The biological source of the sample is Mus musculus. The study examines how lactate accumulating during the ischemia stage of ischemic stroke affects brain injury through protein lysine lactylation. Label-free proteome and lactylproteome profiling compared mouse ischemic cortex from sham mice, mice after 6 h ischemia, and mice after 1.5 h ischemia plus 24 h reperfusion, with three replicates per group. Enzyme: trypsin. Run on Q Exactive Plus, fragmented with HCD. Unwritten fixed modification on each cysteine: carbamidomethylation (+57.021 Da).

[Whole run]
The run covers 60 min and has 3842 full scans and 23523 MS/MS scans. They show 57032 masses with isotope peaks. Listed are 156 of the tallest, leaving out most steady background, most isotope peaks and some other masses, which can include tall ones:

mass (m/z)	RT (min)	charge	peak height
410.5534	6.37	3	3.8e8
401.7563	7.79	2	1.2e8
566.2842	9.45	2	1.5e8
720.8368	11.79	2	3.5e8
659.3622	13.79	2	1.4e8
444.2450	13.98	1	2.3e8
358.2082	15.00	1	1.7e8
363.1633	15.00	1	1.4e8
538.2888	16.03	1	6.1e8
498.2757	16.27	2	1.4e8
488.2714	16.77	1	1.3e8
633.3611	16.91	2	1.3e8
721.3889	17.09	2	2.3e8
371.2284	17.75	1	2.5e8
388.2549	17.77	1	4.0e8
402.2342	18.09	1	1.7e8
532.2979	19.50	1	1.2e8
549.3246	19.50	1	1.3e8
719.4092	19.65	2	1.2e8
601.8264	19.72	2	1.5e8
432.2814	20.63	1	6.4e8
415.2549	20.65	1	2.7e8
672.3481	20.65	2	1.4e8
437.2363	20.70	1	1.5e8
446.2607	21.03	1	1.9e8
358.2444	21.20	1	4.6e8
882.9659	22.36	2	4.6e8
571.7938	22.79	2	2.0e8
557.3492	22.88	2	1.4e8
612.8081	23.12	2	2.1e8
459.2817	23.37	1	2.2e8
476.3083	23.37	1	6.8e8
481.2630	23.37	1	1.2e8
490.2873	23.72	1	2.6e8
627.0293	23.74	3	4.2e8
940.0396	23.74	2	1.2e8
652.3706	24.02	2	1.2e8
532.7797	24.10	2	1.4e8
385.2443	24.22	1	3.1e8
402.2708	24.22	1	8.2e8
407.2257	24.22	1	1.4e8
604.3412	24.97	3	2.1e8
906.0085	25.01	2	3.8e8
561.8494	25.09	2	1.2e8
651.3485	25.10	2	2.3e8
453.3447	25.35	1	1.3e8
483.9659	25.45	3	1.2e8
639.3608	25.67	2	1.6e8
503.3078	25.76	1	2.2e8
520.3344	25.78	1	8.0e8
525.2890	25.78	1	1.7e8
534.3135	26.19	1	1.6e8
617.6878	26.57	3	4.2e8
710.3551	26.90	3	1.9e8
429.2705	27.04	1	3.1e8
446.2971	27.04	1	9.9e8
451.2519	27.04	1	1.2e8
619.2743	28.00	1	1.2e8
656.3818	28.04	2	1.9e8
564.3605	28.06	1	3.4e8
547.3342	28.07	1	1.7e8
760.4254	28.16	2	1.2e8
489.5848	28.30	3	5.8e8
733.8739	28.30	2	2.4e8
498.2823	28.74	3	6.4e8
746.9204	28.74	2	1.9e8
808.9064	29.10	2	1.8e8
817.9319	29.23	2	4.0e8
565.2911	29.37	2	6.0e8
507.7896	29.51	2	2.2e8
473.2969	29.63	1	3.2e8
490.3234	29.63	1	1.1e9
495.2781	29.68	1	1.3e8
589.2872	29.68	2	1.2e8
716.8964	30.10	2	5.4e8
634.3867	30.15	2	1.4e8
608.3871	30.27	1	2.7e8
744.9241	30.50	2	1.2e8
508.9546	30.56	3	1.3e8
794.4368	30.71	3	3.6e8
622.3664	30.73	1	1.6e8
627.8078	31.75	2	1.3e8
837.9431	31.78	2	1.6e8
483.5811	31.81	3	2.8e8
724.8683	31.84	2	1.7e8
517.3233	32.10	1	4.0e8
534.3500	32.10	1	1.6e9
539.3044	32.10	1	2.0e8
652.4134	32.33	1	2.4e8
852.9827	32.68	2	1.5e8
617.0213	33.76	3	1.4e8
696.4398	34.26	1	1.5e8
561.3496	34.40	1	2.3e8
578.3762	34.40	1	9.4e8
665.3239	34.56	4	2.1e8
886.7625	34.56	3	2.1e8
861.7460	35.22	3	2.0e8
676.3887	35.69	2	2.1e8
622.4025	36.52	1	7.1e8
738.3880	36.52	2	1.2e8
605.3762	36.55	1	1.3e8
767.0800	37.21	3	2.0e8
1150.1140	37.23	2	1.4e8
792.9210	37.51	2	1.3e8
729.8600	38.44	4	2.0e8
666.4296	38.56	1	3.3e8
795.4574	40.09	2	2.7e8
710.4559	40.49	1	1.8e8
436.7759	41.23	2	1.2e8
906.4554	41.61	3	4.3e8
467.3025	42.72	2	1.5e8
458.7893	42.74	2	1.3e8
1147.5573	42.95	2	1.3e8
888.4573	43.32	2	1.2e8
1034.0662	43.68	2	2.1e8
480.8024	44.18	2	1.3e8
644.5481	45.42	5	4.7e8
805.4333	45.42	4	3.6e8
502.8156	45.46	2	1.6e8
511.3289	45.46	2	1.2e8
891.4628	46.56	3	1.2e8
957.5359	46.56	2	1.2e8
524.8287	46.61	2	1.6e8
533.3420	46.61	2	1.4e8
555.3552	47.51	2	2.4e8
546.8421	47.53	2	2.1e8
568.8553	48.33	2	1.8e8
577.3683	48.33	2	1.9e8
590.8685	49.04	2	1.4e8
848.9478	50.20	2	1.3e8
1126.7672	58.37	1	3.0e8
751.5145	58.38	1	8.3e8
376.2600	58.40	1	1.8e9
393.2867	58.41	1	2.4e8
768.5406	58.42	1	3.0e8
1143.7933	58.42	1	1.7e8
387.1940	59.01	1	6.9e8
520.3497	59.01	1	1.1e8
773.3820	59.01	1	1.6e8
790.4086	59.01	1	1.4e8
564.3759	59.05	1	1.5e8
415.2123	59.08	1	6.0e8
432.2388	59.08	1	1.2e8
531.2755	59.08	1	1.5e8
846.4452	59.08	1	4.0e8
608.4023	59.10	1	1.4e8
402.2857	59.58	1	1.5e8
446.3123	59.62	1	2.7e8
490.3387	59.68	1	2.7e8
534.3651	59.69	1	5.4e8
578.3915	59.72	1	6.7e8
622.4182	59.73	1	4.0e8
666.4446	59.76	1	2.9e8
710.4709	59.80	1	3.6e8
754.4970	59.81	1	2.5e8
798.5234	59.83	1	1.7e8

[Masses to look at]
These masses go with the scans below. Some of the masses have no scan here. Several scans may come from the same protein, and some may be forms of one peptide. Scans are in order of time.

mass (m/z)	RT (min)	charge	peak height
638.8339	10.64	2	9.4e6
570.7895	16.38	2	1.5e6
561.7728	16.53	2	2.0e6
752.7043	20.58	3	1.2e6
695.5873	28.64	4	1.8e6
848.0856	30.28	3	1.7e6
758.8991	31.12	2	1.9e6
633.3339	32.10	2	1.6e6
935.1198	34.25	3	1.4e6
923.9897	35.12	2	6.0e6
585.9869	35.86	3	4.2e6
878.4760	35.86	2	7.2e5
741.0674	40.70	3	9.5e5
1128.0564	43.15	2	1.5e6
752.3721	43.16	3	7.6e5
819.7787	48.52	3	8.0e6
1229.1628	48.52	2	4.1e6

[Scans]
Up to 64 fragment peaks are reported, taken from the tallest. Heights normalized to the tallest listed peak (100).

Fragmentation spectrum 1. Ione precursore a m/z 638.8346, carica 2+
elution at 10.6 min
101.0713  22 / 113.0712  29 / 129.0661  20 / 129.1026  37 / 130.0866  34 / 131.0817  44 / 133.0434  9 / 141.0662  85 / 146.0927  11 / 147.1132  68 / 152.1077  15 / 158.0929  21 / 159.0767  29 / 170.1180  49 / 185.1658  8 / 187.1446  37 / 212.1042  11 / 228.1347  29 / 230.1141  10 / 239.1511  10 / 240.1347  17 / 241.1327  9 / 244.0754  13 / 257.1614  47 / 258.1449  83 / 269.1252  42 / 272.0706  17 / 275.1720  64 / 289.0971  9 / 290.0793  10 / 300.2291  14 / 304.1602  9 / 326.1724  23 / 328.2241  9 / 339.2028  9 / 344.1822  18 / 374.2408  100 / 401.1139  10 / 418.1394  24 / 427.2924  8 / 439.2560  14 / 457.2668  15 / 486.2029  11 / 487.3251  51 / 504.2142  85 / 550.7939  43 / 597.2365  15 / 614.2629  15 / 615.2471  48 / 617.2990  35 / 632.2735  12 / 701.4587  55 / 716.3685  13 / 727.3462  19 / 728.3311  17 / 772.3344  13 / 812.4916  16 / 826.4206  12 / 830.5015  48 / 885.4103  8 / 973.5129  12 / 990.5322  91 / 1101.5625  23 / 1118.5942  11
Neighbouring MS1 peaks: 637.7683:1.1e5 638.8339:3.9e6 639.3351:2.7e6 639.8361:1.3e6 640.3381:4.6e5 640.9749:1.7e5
Peak annotations:
147.1132: y1+
275.1720: y2+
374.2408: y3+
487.3251: y4+
701.4587: y5+
830.5015: y6+
990.5322: y7+
1118.5942: y8+
159.0767: b2+
129.1026: y1-H2O+
130.0866: y1-NH3+
257.1614: y2-H2O+
258.1449: y2-NH3+
812.4916: y6-H2O+
973.5129: y7-NH3+
1101.5625: y8-NH3+
550.7939: y8-H2O++
141.0662: b2-H2O+
269.1252: b3-H2O+
772.3344: b6-H2O+
885.4103: b7-H2O+
131.0817: a2+
212.1042: int. TQ-H2O
228.1347: int. VQ
230.1141: int. TQ
272.0706: int. CE-H2O
289.0971: int. QC
290.0793: int. CE
300.2291: int. K[hydroxyisobutyryl]I-CO
326.1724: int. EK[hydroxyisobutyryl]-H2O
328.2241: int. K[hydroxyisobutyryl]I
344.1822: int. EK[hydroxyisobutyryl]
418.1394: int. QCE
427.2924: int. K[hydroxyisobutyryl]IV
439.2560: int. EK[hydroxyisobutyryl]I-H2O
457.2668: int. EK[hydroxyisobutyryl]I
486.2029: int. CEK[hydroxyisobutyryl]-H2O
504.2142: int. CEK[hydroxyisobutyryl]
617.2990: int. CEK[hydroxyisobutyryl]I
632.2735: int. QCEK[hydroxyisobutyryl]
101.0713: imm(Q)
133.0434: imm(C(cam))
Top candidate: GTQCEK[hydroxyisobutyryl]IVQK
Confidence in the match: 90%
From: Adenylate kinase isoenzyme 1 (Ak1, Q9R0Y5)

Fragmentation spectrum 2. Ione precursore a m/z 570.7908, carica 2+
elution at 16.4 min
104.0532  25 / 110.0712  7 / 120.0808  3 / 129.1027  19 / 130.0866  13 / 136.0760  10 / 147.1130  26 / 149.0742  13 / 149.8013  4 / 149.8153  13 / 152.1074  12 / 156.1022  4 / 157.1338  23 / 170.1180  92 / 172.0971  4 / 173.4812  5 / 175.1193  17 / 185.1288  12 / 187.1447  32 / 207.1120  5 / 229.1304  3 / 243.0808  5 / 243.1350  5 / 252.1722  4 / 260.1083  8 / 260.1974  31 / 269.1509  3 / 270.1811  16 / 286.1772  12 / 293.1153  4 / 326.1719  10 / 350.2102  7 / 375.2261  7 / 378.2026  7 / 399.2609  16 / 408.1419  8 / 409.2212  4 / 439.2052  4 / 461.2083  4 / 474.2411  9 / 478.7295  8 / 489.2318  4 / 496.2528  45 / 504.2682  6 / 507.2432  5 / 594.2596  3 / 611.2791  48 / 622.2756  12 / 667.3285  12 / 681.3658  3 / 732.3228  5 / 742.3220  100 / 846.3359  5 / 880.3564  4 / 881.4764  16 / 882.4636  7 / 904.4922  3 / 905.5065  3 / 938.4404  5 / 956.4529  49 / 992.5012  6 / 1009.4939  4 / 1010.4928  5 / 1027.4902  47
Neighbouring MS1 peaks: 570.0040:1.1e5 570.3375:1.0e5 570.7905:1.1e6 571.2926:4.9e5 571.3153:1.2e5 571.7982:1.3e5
Peak annotations:
175.1193: y1+
409.2212: y3+
496.2528: y4+
611.2791: y5+
742.3220: y6+
956.4529: y7+
478.7295: y7++
1027.4902: y8+
185.1288: b2+
399.2609: b3+
229.1304: y2-NH3+
938.4404: y7-H2O+
157.1338: a2+
286.1772: int. AK[hydroxyisobutyryl]
461.2083: int. K[hydroxyisobutyryl]MD
104.0532: imm(M)
136.0760: imm(Y)
Top candidate: IAK[hydroxyisobutyryl]MDSYAR
Confidence in the match: 90%
From: Gamma-aminobutyric acid receptor subunit gamma-2 (Gabrg2, P22723)

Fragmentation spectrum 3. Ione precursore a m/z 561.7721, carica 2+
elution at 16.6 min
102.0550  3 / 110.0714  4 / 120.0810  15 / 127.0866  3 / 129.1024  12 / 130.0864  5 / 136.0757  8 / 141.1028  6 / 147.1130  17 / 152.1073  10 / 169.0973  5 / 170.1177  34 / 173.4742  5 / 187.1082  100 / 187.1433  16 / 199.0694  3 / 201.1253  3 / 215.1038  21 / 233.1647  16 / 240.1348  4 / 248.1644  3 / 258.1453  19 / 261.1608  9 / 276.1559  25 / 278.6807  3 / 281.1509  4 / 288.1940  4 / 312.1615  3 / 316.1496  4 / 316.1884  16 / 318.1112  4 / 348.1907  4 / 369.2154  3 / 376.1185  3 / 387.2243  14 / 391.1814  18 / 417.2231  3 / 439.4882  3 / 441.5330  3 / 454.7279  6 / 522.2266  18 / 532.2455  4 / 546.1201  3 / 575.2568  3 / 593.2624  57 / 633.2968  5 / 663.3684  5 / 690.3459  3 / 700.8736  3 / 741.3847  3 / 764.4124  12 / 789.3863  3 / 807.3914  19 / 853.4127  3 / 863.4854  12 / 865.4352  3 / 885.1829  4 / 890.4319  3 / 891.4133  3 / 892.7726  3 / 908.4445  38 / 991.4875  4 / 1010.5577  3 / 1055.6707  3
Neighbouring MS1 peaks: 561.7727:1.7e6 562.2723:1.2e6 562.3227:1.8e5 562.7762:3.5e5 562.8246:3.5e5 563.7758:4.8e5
Peak annotations:
147.1130: y1+
276.1559: y2+
391.1814: y3+
522.2266: y4+
593.2624: y5+
807.3914: y6+
908.4445: y7+
454.7279: y7++
215.1038: b2+
316.1496: b3+
129.1024: y1-H2O+
130.0864: y1-NH3+
258.1453: y2-H2O+
575.2568: y5-H2O+
789.3863: y6-H2O+
890.4319: y7-H2O+
891.4133: y7-NH3+
187.1082: a2+
201.1253: int. VT
288.1940: int. TK[hydroxyisobutyryl]-CO
316.1884: int. TK[hydroxyisobutyryl]
318.1112: int. AMD
369.2154: int. TK[hydroxyisobutyryl]A-H2O
376.1185: int. MDE
387.2243: int. TK[hydroxyisobutyryl]A
532.2455: int. K[hydroxyisobutyryl]AMD
102.0550: imm(E)
Top candidate: DVTK[hydroxyisobutyryl]AMDEK
Confidence in the match: 90%
From: ATP-dependent 6-phosphofructokinase, muscle type (Pfkm, P47857)

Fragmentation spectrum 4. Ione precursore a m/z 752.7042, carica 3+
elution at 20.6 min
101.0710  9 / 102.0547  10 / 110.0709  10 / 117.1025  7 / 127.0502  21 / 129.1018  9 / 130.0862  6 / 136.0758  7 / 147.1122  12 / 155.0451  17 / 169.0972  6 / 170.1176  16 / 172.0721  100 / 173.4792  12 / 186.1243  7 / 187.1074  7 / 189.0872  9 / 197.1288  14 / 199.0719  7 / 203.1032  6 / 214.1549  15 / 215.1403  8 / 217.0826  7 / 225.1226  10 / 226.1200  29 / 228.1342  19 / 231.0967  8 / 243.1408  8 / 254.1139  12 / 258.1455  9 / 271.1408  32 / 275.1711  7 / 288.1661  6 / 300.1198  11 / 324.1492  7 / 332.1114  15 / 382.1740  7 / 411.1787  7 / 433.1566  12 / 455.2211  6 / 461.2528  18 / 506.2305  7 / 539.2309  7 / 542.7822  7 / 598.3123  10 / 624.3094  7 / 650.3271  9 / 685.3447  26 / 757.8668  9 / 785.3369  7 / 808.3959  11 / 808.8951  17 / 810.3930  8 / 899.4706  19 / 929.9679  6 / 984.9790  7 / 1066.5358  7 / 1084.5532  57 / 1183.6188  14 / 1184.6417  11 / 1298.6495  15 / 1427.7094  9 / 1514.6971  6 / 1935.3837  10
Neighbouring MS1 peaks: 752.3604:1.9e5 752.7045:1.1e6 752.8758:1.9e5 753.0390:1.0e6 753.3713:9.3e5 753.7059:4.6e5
Peak annotations:
147.1122: y1+
275.1711: y2+
461.2528: y3+
598.3123: y4+
685.3447: y5+
899.4706: y6+
1084.5532: y8+
542.7822: y8++
1183.6188: y9+
1298.6495: y10+
1427.7094: y11+
757.8668: y12++
808.3959: y13++
172.0721: b2+
271.1408: b3+
129.1018: y1-H2O+
130.0862: y1-NH3+
258.1455: y2-NH3+
1066.5358: y8-H2O+
984.9790: y16-NH3++
155.0451: b2-NH3+
254.1139: b3-NH3+
382.1740: b4-NH3+
624.3094: b6-NH3+
243.1408: a3+
189.0872: int. TS
199.0719: int. SE-H2O
203.1032: int. ET-CO
217.0826: int. SE
228.1342: int. VQ
231.0967: int. ET
332.1114: int. SED
411.1787: int. SHW
433.1566: int. TSED
101.0710: imm(Q)
102.0547: imm(E)
110.0709: imm(H)
808.8951: y13++ M+1
Top candidate: GNVQLETSEDVGQK[hydroxyisobutyryl]SHWQK
Confidence in the match: 90%
From: Inositol-trisphosphate 3-kinase A (Itpka, Q8R071)

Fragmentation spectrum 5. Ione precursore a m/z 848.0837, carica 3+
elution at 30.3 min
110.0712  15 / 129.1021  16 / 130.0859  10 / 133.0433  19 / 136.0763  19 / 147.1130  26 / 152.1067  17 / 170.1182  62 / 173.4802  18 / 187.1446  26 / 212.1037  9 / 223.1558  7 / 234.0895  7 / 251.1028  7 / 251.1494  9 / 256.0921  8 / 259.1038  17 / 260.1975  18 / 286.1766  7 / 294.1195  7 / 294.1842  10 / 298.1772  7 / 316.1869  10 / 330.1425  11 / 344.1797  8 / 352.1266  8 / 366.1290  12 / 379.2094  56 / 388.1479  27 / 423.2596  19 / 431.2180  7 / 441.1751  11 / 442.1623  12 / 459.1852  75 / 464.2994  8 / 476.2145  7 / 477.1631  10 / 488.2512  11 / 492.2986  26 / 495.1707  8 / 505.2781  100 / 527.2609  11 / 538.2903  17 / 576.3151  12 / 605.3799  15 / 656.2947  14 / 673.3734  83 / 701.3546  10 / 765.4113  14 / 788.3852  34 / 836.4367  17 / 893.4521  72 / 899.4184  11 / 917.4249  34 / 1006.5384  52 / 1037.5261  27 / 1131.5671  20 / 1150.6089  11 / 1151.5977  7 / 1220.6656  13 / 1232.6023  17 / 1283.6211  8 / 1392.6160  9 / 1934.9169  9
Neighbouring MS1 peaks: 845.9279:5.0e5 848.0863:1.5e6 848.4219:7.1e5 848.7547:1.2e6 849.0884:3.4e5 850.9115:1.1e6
Peak annotations:
147.1130: y1+
260.1975: y2+
423.2596: y3+
538.2903: y4+
701.3546: y5+
788.3852: y6+
917.4249: y7+
1131.5671: y8+
1232.6023: y9+
379.2094: b3+
492.2986: b4+
605.3799: b5+
765.4113: b6+
1037.5261: b9+
1150.6089: b10+
129.1021: y1-H2O+
130.0859: y1-NH3+
899.4184: y7-H2O+
294.1842: b5-H2O++
464.2994: a4+
366.1290: int. SYD
431.2180: int. K[hydroxyisobutyryl]ES
442.1623: int. YDY
495.1707: int. ESYD
110.0712: imm(H)
133.0433: imm(C(cam))
136.0763: imm(Y)
Top candidate: IQHILCTGNLCTK[hydroxyisobutyryl]ESYDYLK
Confidence in the match: 90%
From: Vacuolar protein sorting-associated protein 29 (Vps29, Q9QZ88)

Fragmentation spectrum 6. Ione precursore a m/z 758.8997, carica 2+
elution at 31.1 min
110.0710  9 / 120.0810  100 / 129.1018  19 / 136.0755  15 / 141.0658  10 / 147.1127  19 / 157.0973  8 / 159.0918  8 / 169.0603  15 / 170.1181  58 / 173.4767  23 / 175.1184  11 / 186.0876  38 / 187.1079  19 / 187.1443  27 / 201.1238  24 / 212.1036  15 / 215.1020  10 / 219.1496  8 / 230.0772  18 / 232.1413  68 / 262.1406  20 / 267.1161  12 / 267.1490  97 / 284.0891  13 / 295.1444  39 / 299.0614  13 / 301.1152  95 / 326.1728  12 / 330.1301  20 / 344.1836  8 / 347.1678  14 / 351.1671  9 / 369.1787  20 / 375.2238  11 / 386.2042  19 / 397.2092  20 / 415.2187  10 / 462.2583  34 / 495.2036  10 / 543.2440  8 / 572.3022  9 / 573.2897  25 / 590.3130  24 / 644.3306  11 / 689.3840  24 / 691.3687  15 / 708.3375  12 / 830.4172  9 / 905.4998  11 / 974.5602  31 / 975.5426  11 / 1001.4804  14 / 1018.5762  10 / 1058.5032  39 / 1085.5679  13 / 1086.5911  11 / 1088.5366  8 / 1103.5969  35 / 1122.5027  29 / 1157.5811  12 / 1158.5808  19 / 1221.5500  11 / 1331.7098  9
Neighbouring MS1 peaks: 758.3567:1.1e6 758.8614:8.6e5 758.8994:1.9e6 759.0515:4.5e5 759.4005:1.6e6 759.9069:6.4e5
Peak annotations:
147.1127: y1+
262.1406: y2+
375.2238: y3+
462.2583: y4+
590.3130: y5+
689.3840: y6+
974.5602: y8+
1103.5969: y9+
1331.7098: y11+
186.0876: b2+
301.1152: b3+
543.2440: b5+
129.1018: y1-H2O+
572.3022: y5-H2O+
573.2897: y5-NH3+
169.0603: b2-NH3+
284.0891: b3-NH3+
386.2042: int. AVQS
397.2092: int. EK[hydroxyisobutyryl]A-H2O
415.2187: int. EK[hydroxyisobutyryl]A
Top candidate: ANDIEK[hydroxyisobutyryl]AVQSLDK
Confidence in the match: 90%
From: Actin-related protein 2/3 complex subunit 5 (Arpc5, Q9CPW4)

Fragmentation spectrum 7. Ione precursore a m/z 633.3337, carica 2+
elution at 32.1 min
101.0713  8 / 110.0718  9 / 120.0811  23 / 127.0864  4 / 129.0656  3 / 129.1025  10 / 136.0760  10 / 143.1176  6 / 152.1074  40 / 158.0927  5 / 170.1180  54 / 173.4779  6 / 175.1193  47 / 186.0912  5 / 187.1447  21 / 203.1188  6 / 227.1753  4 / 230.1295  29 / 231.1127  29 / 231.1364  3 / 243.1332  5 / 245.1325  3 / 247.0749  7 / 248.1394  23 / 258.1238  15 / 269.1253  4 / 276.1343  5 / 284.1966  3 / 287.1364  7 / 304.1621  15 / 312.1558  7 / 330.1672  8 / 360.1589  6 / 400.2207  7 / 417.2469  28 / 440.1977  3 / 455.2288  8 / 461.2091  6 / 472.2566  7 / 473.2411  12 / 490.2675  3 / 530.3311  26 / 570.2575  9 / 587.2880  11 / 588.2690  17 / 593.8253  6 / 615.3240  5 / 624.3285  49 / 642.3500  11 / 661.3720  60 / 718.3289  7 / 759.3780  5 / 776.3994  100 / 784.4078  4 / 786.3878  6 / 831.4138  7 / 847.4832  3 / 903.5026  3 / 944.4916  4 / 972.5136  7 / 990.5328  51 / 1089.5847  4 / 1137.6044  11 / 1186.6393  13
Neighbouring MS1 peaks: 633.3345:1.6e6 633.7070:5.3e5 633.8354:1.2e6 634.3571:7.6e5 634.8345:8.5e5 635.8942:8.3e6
Peak annotations:
175.1193: y1+
304.1621: y2+
417.2469: y3+
530.3311: y4+
661.3720: y5+
776.3994: y6+
990.5328: y7+
1137.6044: y8+
276.1343: b2+
490.2675: b3+
158.0927: y1-NH3+
287.1364: y2-NH3+
400.2207: y3-NH3+
759.3780: y6-NH3+
972.5136: y7-H2O+
258.1238: b2-H2O+
472.2566: b3-H2O+
473.2411: b3-NH3+
587.2880: b4-H2O+
588.2690: b4-NH3+
718.3289: b5-H2O+
360.1589: b5-NH3++
831.4138: b6-H2O+
944.4916: b7-H2O+
101.0713: a1+
248.1394: a2+
624.3285: precursor-H2O++
227.1753: int. LL
243.1332: int. LE
245.1325: int. ML
247.0749: int. DM
330.1672: int. K[hydroxyisobutyryl]D
461.2091: int. K[hydroxyisobutyryl]DM
120.0811: imm(F)
Top candidate: QFK[hydroxyisobutyryl]DMLLER
Confidence in the match: 90%
From: Transcription elongation regulator 1 (Tcerg1, Q8CGF7)

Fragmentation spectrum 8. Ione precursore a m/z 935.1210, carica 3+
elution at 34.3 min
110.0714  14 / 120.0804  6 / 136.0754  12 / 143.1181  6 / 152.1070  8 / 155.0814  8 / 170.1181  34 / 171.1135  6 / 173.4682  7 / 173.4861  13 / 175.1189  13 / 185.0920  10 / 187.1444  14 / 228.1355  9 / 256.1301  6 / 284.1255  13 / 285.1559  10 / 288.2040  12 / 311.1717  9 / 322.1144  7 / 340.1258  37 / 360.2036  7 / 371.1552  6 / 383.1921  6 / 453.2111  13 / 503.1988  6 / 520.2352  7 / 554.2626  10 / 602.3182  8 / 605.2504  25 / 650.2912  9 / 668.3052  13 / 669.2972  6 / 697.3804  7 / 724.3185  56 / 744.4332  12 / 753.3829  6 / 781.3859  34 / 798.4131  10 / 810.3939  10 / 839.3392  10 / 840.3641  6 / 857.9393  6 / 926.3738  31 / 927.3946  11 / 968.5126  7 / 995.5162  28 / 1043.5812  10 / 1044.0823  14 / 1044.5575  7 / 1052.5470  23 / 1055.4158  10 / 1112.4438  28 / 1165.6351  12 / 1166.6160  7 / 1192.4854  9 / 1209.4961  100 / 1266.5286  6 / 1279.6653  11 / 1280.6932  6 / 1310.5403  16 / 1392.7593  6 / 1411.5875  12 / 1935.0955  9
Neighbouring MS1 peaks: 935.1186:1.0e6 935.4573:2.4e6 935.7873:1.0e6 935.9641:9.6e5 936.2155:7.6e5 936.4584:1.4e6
Peak annotations:
175.1189: y1+
360.2036: y3+
520.2352: y4+
724.3185: y6+
839.3392: y7+
926.3738: y8+
1055.4158: y9+
1112.4438: y10+
1209.4961: y11+
605.2504: y11++
1310.5403: y12+
1411.5875: y13+
340.1258: b3+
453.2111: b4+
554.2626: b5+
668.3052: b6+
781.3859: b7+
995.5162: b8+
1052.5470: b9+
1165.6351: b10+
1279.6653: b11+
1392.7593: b12+
503.1988: y4-NH3+
1192.4854: y11-NH3+
322.1144: b3-H2O+
650.2912: b6-H2O+
143.1181: int. GL-CO
155.0814: int. PG
171.1135: int. GL
228.1355: int. NL
256.1301: int. TPG
284.1255: int. PGE
285.1559: int. GLN
371.1552: int. PGES
110.0714: imm(H)
120.0804: imm(F)
Top candidate: DSHITNLK[hydroxyisobutyryl]GLNLTTPGESDGFCANR
Confidence in the match: 90%
From: Coronin-7 (Coro7, Q9D2V7)

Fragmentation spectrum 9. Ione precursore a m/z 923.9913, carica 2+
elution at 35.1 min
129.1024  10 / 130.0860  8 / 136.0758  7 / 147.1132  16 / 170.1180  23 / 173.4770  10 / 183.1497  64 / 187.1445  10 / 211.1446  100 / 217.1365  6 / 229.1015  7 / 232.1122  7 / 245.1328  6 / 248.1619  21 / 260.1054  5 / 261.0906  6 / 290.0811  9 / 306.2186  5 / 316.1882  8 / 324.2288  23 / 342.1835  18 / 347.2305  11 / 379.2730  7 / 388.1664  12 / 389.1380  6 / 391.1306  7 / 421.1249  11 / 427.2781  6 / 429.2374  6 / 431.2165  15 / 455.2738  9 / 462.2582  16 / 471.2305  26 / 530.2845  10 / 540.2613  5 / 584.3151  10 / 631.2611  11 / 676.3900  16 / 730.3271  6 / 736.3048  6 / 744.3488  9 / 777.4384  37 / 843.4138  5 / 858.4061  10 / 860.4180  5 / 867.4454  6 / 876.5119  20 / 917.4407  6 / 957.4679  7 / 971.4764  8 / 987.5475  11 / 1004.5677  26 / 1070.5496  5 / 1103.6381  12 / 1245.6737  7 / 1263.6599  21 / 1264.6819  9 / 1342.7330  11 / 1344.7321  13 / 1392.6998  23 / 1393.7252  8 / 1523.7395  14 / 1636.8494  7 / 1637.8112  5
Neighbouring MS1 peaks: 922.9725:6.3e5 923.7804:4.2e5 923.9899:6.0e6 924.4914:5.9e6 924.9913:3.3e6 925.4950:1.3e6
Peak annotations:
147.1132: y1+
248.1619: y2+
347.2305: y3+
462.2582: y4+
676.3900: y5+
777.4384: y6+
876.5119: y7+
1004.5677: y8+
1103.6381: y9+
1263.6599: y10+
1392.6998: y11+
1523.7395: y12+
1636.8494: y13+
867.4454: y14++
211.1446: b2+
324.2288: b3+
455.2738: b4+
584.3151: b5+
744.3488: b6+
843.4138: b7+
971.4764: b8+
1070.5496: b9+
129.1024: y1-H2O+
130.0860: y1-NH3+
987.5475: y8-NH3+
1245.6737: y10-H2O+
306.2186: b3-H2O+
183.1497: a2+
427.2781: a4+
217.1365: int. LM-CO
232.1122: int. CV-CO
245.1328: int. LM
260.1054: int. CV
261.0906: int. ME
290.0811: int. EC
316.1882: int. TK[hydroxyisobutyryl]
342.1835: int. PLM
388.1664: int. CVQ
421.1249: int. MEC
429.2374: int. K[hydroxyisobutyryl]DV
431.2165: int. TK[hydroxyisobutyryl]D
471.2305: int. PLME
530.2845: int. VTK[hydroxyisobutyryl]D
631.2611: int. PLMEC
730.3271: int. PLMECV
Top candidate: LPLMECVQVTK[hydroxyisobutyryl]DVTK
Confidence in the match: 90%
From: ATP-dependent 6-phosphofructokinase, muscle type (Pfkm, P47857)

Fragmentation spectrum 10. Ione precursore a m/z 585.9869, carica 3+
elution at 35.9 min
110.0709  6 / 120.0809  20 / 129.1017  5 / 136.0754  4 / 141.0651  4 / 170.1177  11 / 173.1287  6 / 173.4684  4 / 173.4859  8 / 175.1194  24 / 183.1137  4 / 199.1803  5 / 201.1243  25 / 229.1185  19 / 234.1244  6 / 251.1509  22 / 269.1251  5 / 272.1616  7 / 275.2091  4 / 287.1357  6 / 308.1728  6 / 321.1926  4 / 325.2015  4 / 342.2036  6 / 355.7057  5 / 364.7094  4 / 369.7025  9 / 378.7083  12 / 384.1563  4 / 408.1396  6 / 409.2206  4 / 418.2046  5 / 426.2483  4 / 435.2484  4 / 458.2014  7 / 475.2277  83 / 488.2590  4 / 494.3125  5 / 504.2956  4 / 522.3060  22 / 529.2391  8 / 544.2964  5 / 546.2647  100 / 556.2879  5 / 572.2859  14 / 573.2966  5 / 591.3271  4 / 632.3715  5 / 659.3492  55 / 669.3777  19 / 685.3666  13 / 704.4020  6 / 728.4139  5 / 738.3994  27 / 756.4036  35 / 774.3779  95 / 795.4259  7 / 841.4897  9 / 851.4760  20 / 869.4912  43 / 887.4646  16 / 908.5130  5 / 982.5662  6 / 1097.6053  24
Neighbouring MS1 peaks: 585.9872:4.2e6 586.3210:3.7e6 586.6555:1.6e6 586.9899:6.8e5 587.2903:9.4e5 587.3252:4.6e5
Peak annotations:
175.1194: y1+
418.2046: y3+
475.2277: y4+
546.2647: y5+
659.3492: y6+
774.3779: y7+
887.4646: y8+
544.2964: y10++
251.1509: b2+
308.1728: b3+
522.3060: b4+
669.3777: b5+
756.4036: b6+
378.7083: b6++
869.4912: b7+
435.2484: b7++
982.5662: b8+
1097.6053: b9+
287.1357: y2-NH3+
458.2014: y4-NH3+
529.2391: y5-NH3+
504.2956: b4-H2O+
738.3994: b6-H2O+
369.7025: b6-H2O++
851.4760: b7-H2O+
426.2483: b7-H2O++
494.3125: a4+
728.4139: a6+
173.1287: int. SL-CO
183.1137: int. SL-H2O
201.1243: int. SL
229.1185: int. ID
272.1616: int. GK[hydroxyisobutyryl]
342.2036: int. LID
409.2206: int. HGK[hydroxyisobutyryl]
556.2879: int. HGK[hydroxyisobutyryl]F
110.0709: imm(H)
120.0809: imm(F)
Top candidate: LHGK[hydroxyisobutyryl]FSLIDLAGNER
Confidence in the match: 90%
From: Kinesin-like protein KIF2A (Kif2a, P28740)

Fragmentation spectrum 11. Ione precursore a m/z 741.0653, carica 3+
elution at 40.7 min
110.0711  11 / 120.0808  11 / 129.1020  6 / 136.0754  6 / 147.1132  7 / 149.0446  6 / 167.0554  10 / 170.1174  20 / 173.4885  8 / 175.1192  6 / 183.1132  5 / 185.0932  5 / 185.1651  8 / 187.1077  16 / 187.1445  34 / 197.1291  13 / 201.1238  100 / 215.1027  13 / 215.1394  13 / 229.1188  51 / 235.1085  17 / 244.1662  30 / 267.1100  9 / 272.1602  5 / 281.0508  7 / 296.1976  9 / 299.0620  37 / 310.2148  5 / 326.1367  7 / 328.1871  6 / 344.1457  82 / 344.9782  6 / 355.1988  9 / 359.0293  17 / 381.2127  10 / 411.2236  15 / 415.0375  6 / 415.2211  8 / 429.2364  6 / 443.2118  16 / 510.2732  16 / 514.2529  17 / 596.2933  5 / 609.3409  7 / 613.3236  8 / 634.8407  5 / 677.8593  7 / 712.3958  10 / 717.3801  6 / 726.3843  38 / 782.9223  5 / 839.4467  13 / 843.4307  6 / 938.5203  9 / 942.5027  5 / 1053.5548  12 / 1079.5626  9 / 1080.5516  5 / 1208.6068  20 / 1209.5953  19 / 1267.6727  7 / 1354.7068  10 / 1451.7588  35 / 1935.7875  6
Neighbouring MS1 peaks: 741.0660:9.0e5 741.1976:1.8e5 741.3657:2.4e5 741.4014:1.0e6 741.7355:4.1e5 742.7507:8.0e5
Peak annotations:
147.1132: y1+
244.1662: y2+
187.1077: y3++
510.2732: y4+
609.3409: y5+
839.4467: y7+
938.5203: y8+
1267.6727: y10+
1354.7068: y11+
677.8593: y11++
1451.7588: y12+
726.3843: y12++
782.9223: y13++
229.1188: b2+
344.1457: b3+
443.2118: b4+
129.1020: y1-H2O+
355.1988: y3-H2O+
411.2236: y7-H2O++
717.3801: y12-H2O++
326.1367: b3-H2O+
201.1238: a2+
415.2211: a4+
185.0932: int. PS
187.1445: int. IT-CO
197.1291: int. IT-H2O
215.1027: int. DV
215.1394: int. IT
267.1100: int. HE
328.1871: int. LDV
429.2364: int. K[hydroxyisobutyryl]DV
514.2529: int. PSK[hydroxyisobutyryl]D
613.3236: int. PSK[hydroxyisobutyryl]DV
110.0711: imm(H)
Top candidate: DLDVITIPSK[hydroxyisobutyryl]DVVMVHEPK
Confidence in the match: 90%
From: Kinesin-like protein KIF2A (Kif2a, P28740)

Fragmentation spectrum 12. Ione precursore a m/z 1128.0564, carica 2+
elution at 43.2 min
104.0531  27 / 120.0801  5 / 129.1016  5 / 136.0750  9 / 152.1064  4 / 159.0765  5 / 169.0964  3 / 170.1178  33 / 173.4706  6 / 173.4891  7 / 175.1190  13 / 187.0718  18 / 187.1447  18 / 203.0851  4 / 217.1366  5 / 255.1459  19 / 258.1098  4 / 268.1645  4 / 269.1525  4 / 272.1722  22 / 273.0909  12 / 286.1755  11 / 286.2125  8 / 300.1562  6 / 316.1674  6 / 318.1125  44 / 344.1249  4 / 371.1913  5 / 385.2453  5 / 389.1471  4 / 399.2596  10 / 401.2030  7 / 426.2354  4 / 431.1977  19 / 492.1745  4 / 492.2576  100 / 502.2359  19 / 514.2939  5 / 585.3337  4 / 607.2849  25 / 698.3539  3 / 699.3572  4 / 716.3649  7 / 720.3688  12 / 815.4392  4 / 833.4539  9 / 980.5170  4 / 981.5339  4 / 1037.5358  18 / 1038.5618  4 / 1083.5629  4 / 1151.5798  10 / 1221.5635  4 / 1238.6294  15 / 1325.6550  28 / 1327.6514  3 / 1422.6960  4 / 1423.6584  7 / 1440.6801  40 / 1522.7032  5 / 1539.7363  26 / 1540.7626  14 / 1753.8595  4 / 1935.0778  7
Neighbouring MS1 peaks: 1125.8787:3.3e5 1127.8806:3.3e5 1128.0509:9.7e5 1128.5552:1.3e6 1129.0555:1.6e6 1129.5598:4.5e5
Peak annotations:
175.1190: y1+
272.1722: y2+
492.2576: y4+
607.2849: y5+
720.3688: y6+
833.4539: y7+
980.5170: y8+
1037.5358: y9+
1151.5798: y10+
1238.6294: y11+
1325.6550: y12+
1440.6801: y13+
1539.7363: y14+
1753.8595: y15+
187.0718: b2+
318.1125: b3+
431.1977: b4+
502.2359: b5+
716.3649: b6+
815.4392: b7+
255.1459: y2-NH3+
1423.6584: y13-NH3+
1522.7032: y14-NH3+
698.3539: b6-H2O+
159.0765: a2+
203.0851: int. AM
286.1755: int. AK[hydroxyisobutyryl]
316.1674: int. AML
385.2453: int. AK[hydroxyisobutyryl]V
399.2596: int. LAK[hydroxyisobutyryl]
104.0531: imm(M)
120.0801: imm(F)
136.0750: imm(Y)
Top candidate: DAMLAK[hydroxyisobutyryl]VDSSNGFLIDGYPR
Confidence in the match: 90%
From: Adenylate kinase isoenzyme 1 (Ak1, Q9R0Y5)

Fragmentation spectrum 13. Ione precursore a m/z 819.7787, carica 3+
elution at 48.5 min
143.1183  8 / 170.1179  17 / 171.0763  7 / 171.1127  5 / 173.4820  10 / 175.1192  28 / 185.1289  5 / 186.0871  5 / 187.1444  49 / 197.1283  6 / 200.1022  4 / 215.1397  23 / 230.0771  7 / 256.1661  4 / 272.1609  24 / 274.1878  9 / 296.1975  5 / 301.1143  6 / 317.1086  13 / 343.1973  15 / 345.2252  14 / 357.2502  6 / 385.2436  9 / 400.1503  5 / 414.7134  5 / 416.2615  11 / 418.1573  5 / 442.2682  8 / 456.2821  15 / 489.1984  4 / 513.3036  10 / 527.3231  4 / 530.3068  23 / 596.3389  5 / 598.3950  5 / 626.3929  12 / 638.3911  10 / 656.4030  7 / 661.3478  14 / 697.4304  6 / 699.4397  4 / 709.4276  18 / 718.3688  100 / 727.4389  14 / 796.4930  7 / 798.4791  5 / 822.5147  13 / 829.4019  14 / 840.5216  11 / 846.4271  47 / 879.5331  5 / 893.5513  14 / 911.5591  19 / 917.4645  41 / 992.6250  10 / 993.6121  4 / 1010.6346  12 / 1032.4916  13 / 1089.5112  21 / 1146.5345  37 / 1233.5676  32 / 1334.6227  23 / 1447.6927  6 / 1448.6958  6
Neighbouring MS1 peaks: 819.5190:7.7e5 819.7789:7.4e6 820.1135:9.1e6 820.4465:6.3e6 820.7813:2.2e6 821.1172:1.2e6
Peak annotations:
175.1192: y1+
274.1878: y2+
345.2252: y3+
416.2615: y4+
530.3068: y5+
661.3478: y6+
718.3688: y7+
846.4271: y8+
917.4645: y9+
1032.4916: y10+
1089.5112: y11+
1146.5345: y12+
1233.5676: y13+
1334.6227: y14+
1447.6927: y15+
215.1397: b2+
272.1609: b3+
385.2436: b4+
442.2682: b5+
656.4030: b6+
727.4389: b7+
840.5216: b8+
911.5591: b9+
456.2821: b9++
1010.6346: b10+
829.4019: y8-NH3+
197.1283: b2-H2O+
638.3911: b6-H2O+
709.4276: b7-H2O+
822.5147: b8-H2O+
893.5513: b9-H2O+
992.6250: b10-H2O+
187.1444: a2+
357.2502: a4+
699.4397: a7+
143.1183: int. LG-CO
171.1127: int. LG
185.1289: int. AI
186.0871: int. QG
200.1022: int. AQ
230.0771: int. GGD
256.1661: int. AIA
301.1143: int. GGDA
317.1086: int. SGGD
343.1973: int. GK[hydroxyisobutyryl]A
1448.6958: y15+ M+1
Top candidate: TLGIGK[hydroxyisobutyryl]AIAVLTSGGDAQGMNAAVR
Confidence in the match: 90%
From: ATP-dependent 6-phosphofructokinase, muscle type (Pfkm, P47857)

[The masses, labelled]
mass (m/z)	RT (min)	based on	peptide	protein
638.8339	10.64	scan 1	GTQCEK[hydroxyisobutyryl]IVQK	Ak1
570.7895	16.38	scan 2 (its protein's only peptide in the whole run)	IAK[hydroxyisobutyryl]MDSYAR	Gabrg2 (rests on one peptide)
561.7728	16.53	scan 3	DVTK[hydroxyisobutyryl]AMDEK	Pfkm
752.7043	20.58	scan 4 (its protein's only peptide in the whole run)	GNVQLETSEDVGQK[hydroxyisobutyryl]SHWQK	Itpka (rests on one peptide)
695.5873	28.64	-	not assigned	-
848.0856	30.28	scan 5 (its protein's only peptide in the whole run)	IQHILCTGNLCTK[hydroxyisobutyryl]ESYDYLK	Vps29 (rests on one peptide)
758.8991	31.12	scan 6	ANDIEK[hydroxyisobutyryl]AVQSLDK	Arpc5
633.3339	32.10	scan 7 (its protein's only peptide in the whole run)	QFK[hydroxyisobutyryl]DMLLER	Tcerg1 (rests on one peptide)
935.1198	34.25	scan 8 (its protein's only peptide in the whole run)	DSHITNLK[hydroxyisobutyryl]GLNLTTPGESDGFCANR	Coro7 (rests on one peptide)
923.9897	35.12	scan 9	LPLMECVQVTK[hydroxyisobutyryl]DVTK	Pfkm
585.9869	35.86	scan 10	LHGK[hydroxyisobutyryl]FSLIDLAGNER	Kif2a
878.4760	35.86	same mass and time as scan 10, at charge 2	LHGK[hydroxyisobutyryl]FSLIDLAGNER	Kif2a
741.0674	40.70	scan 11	DLDVITIPSK[hydroxyisobutyryl]DVVMVHEPK	Kif2a
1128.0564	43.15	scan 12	DAMLAK[hydroxyisobutyryl]VDSSNGFLIDGYPR	Ak1
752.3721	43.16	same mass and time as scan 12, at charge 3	DAMLAK[hydroxyisobutyryl]VDSSNGFLIDGYPR	Ak1
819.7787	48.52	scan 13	TLGIGK[hydroxyisobutyryl]AIAVLTSGGDAQGMNAAVR	Pfkm
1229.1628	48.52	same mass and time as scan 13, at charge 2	TLGIGK[hydroxyisobutyryl]AIAVLTSGGDAQGMNAAVR	Pfkm

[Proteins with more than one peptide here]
- Scans 1 and 12: 2 peptides of Adenylate kinase isoenzyme 1 (Ak1, Q9R0Y5). These scans cover residues 22-31 and 78-97 of its 194 residues.
- Scans 3, 9 and 13: 3 peptides of ATP-dependent 6-phosphofructokinase, muscle type (Pfkm, P47857). These scans cover residues 11-35 and 346-365 of its 780 residues.
- Scans 10 and 11: 2 peptides of Kinesin-like protein KIF2A (Kif2a, P28740). These scans cover residues 241-259 and 448-462 of its 705 residues.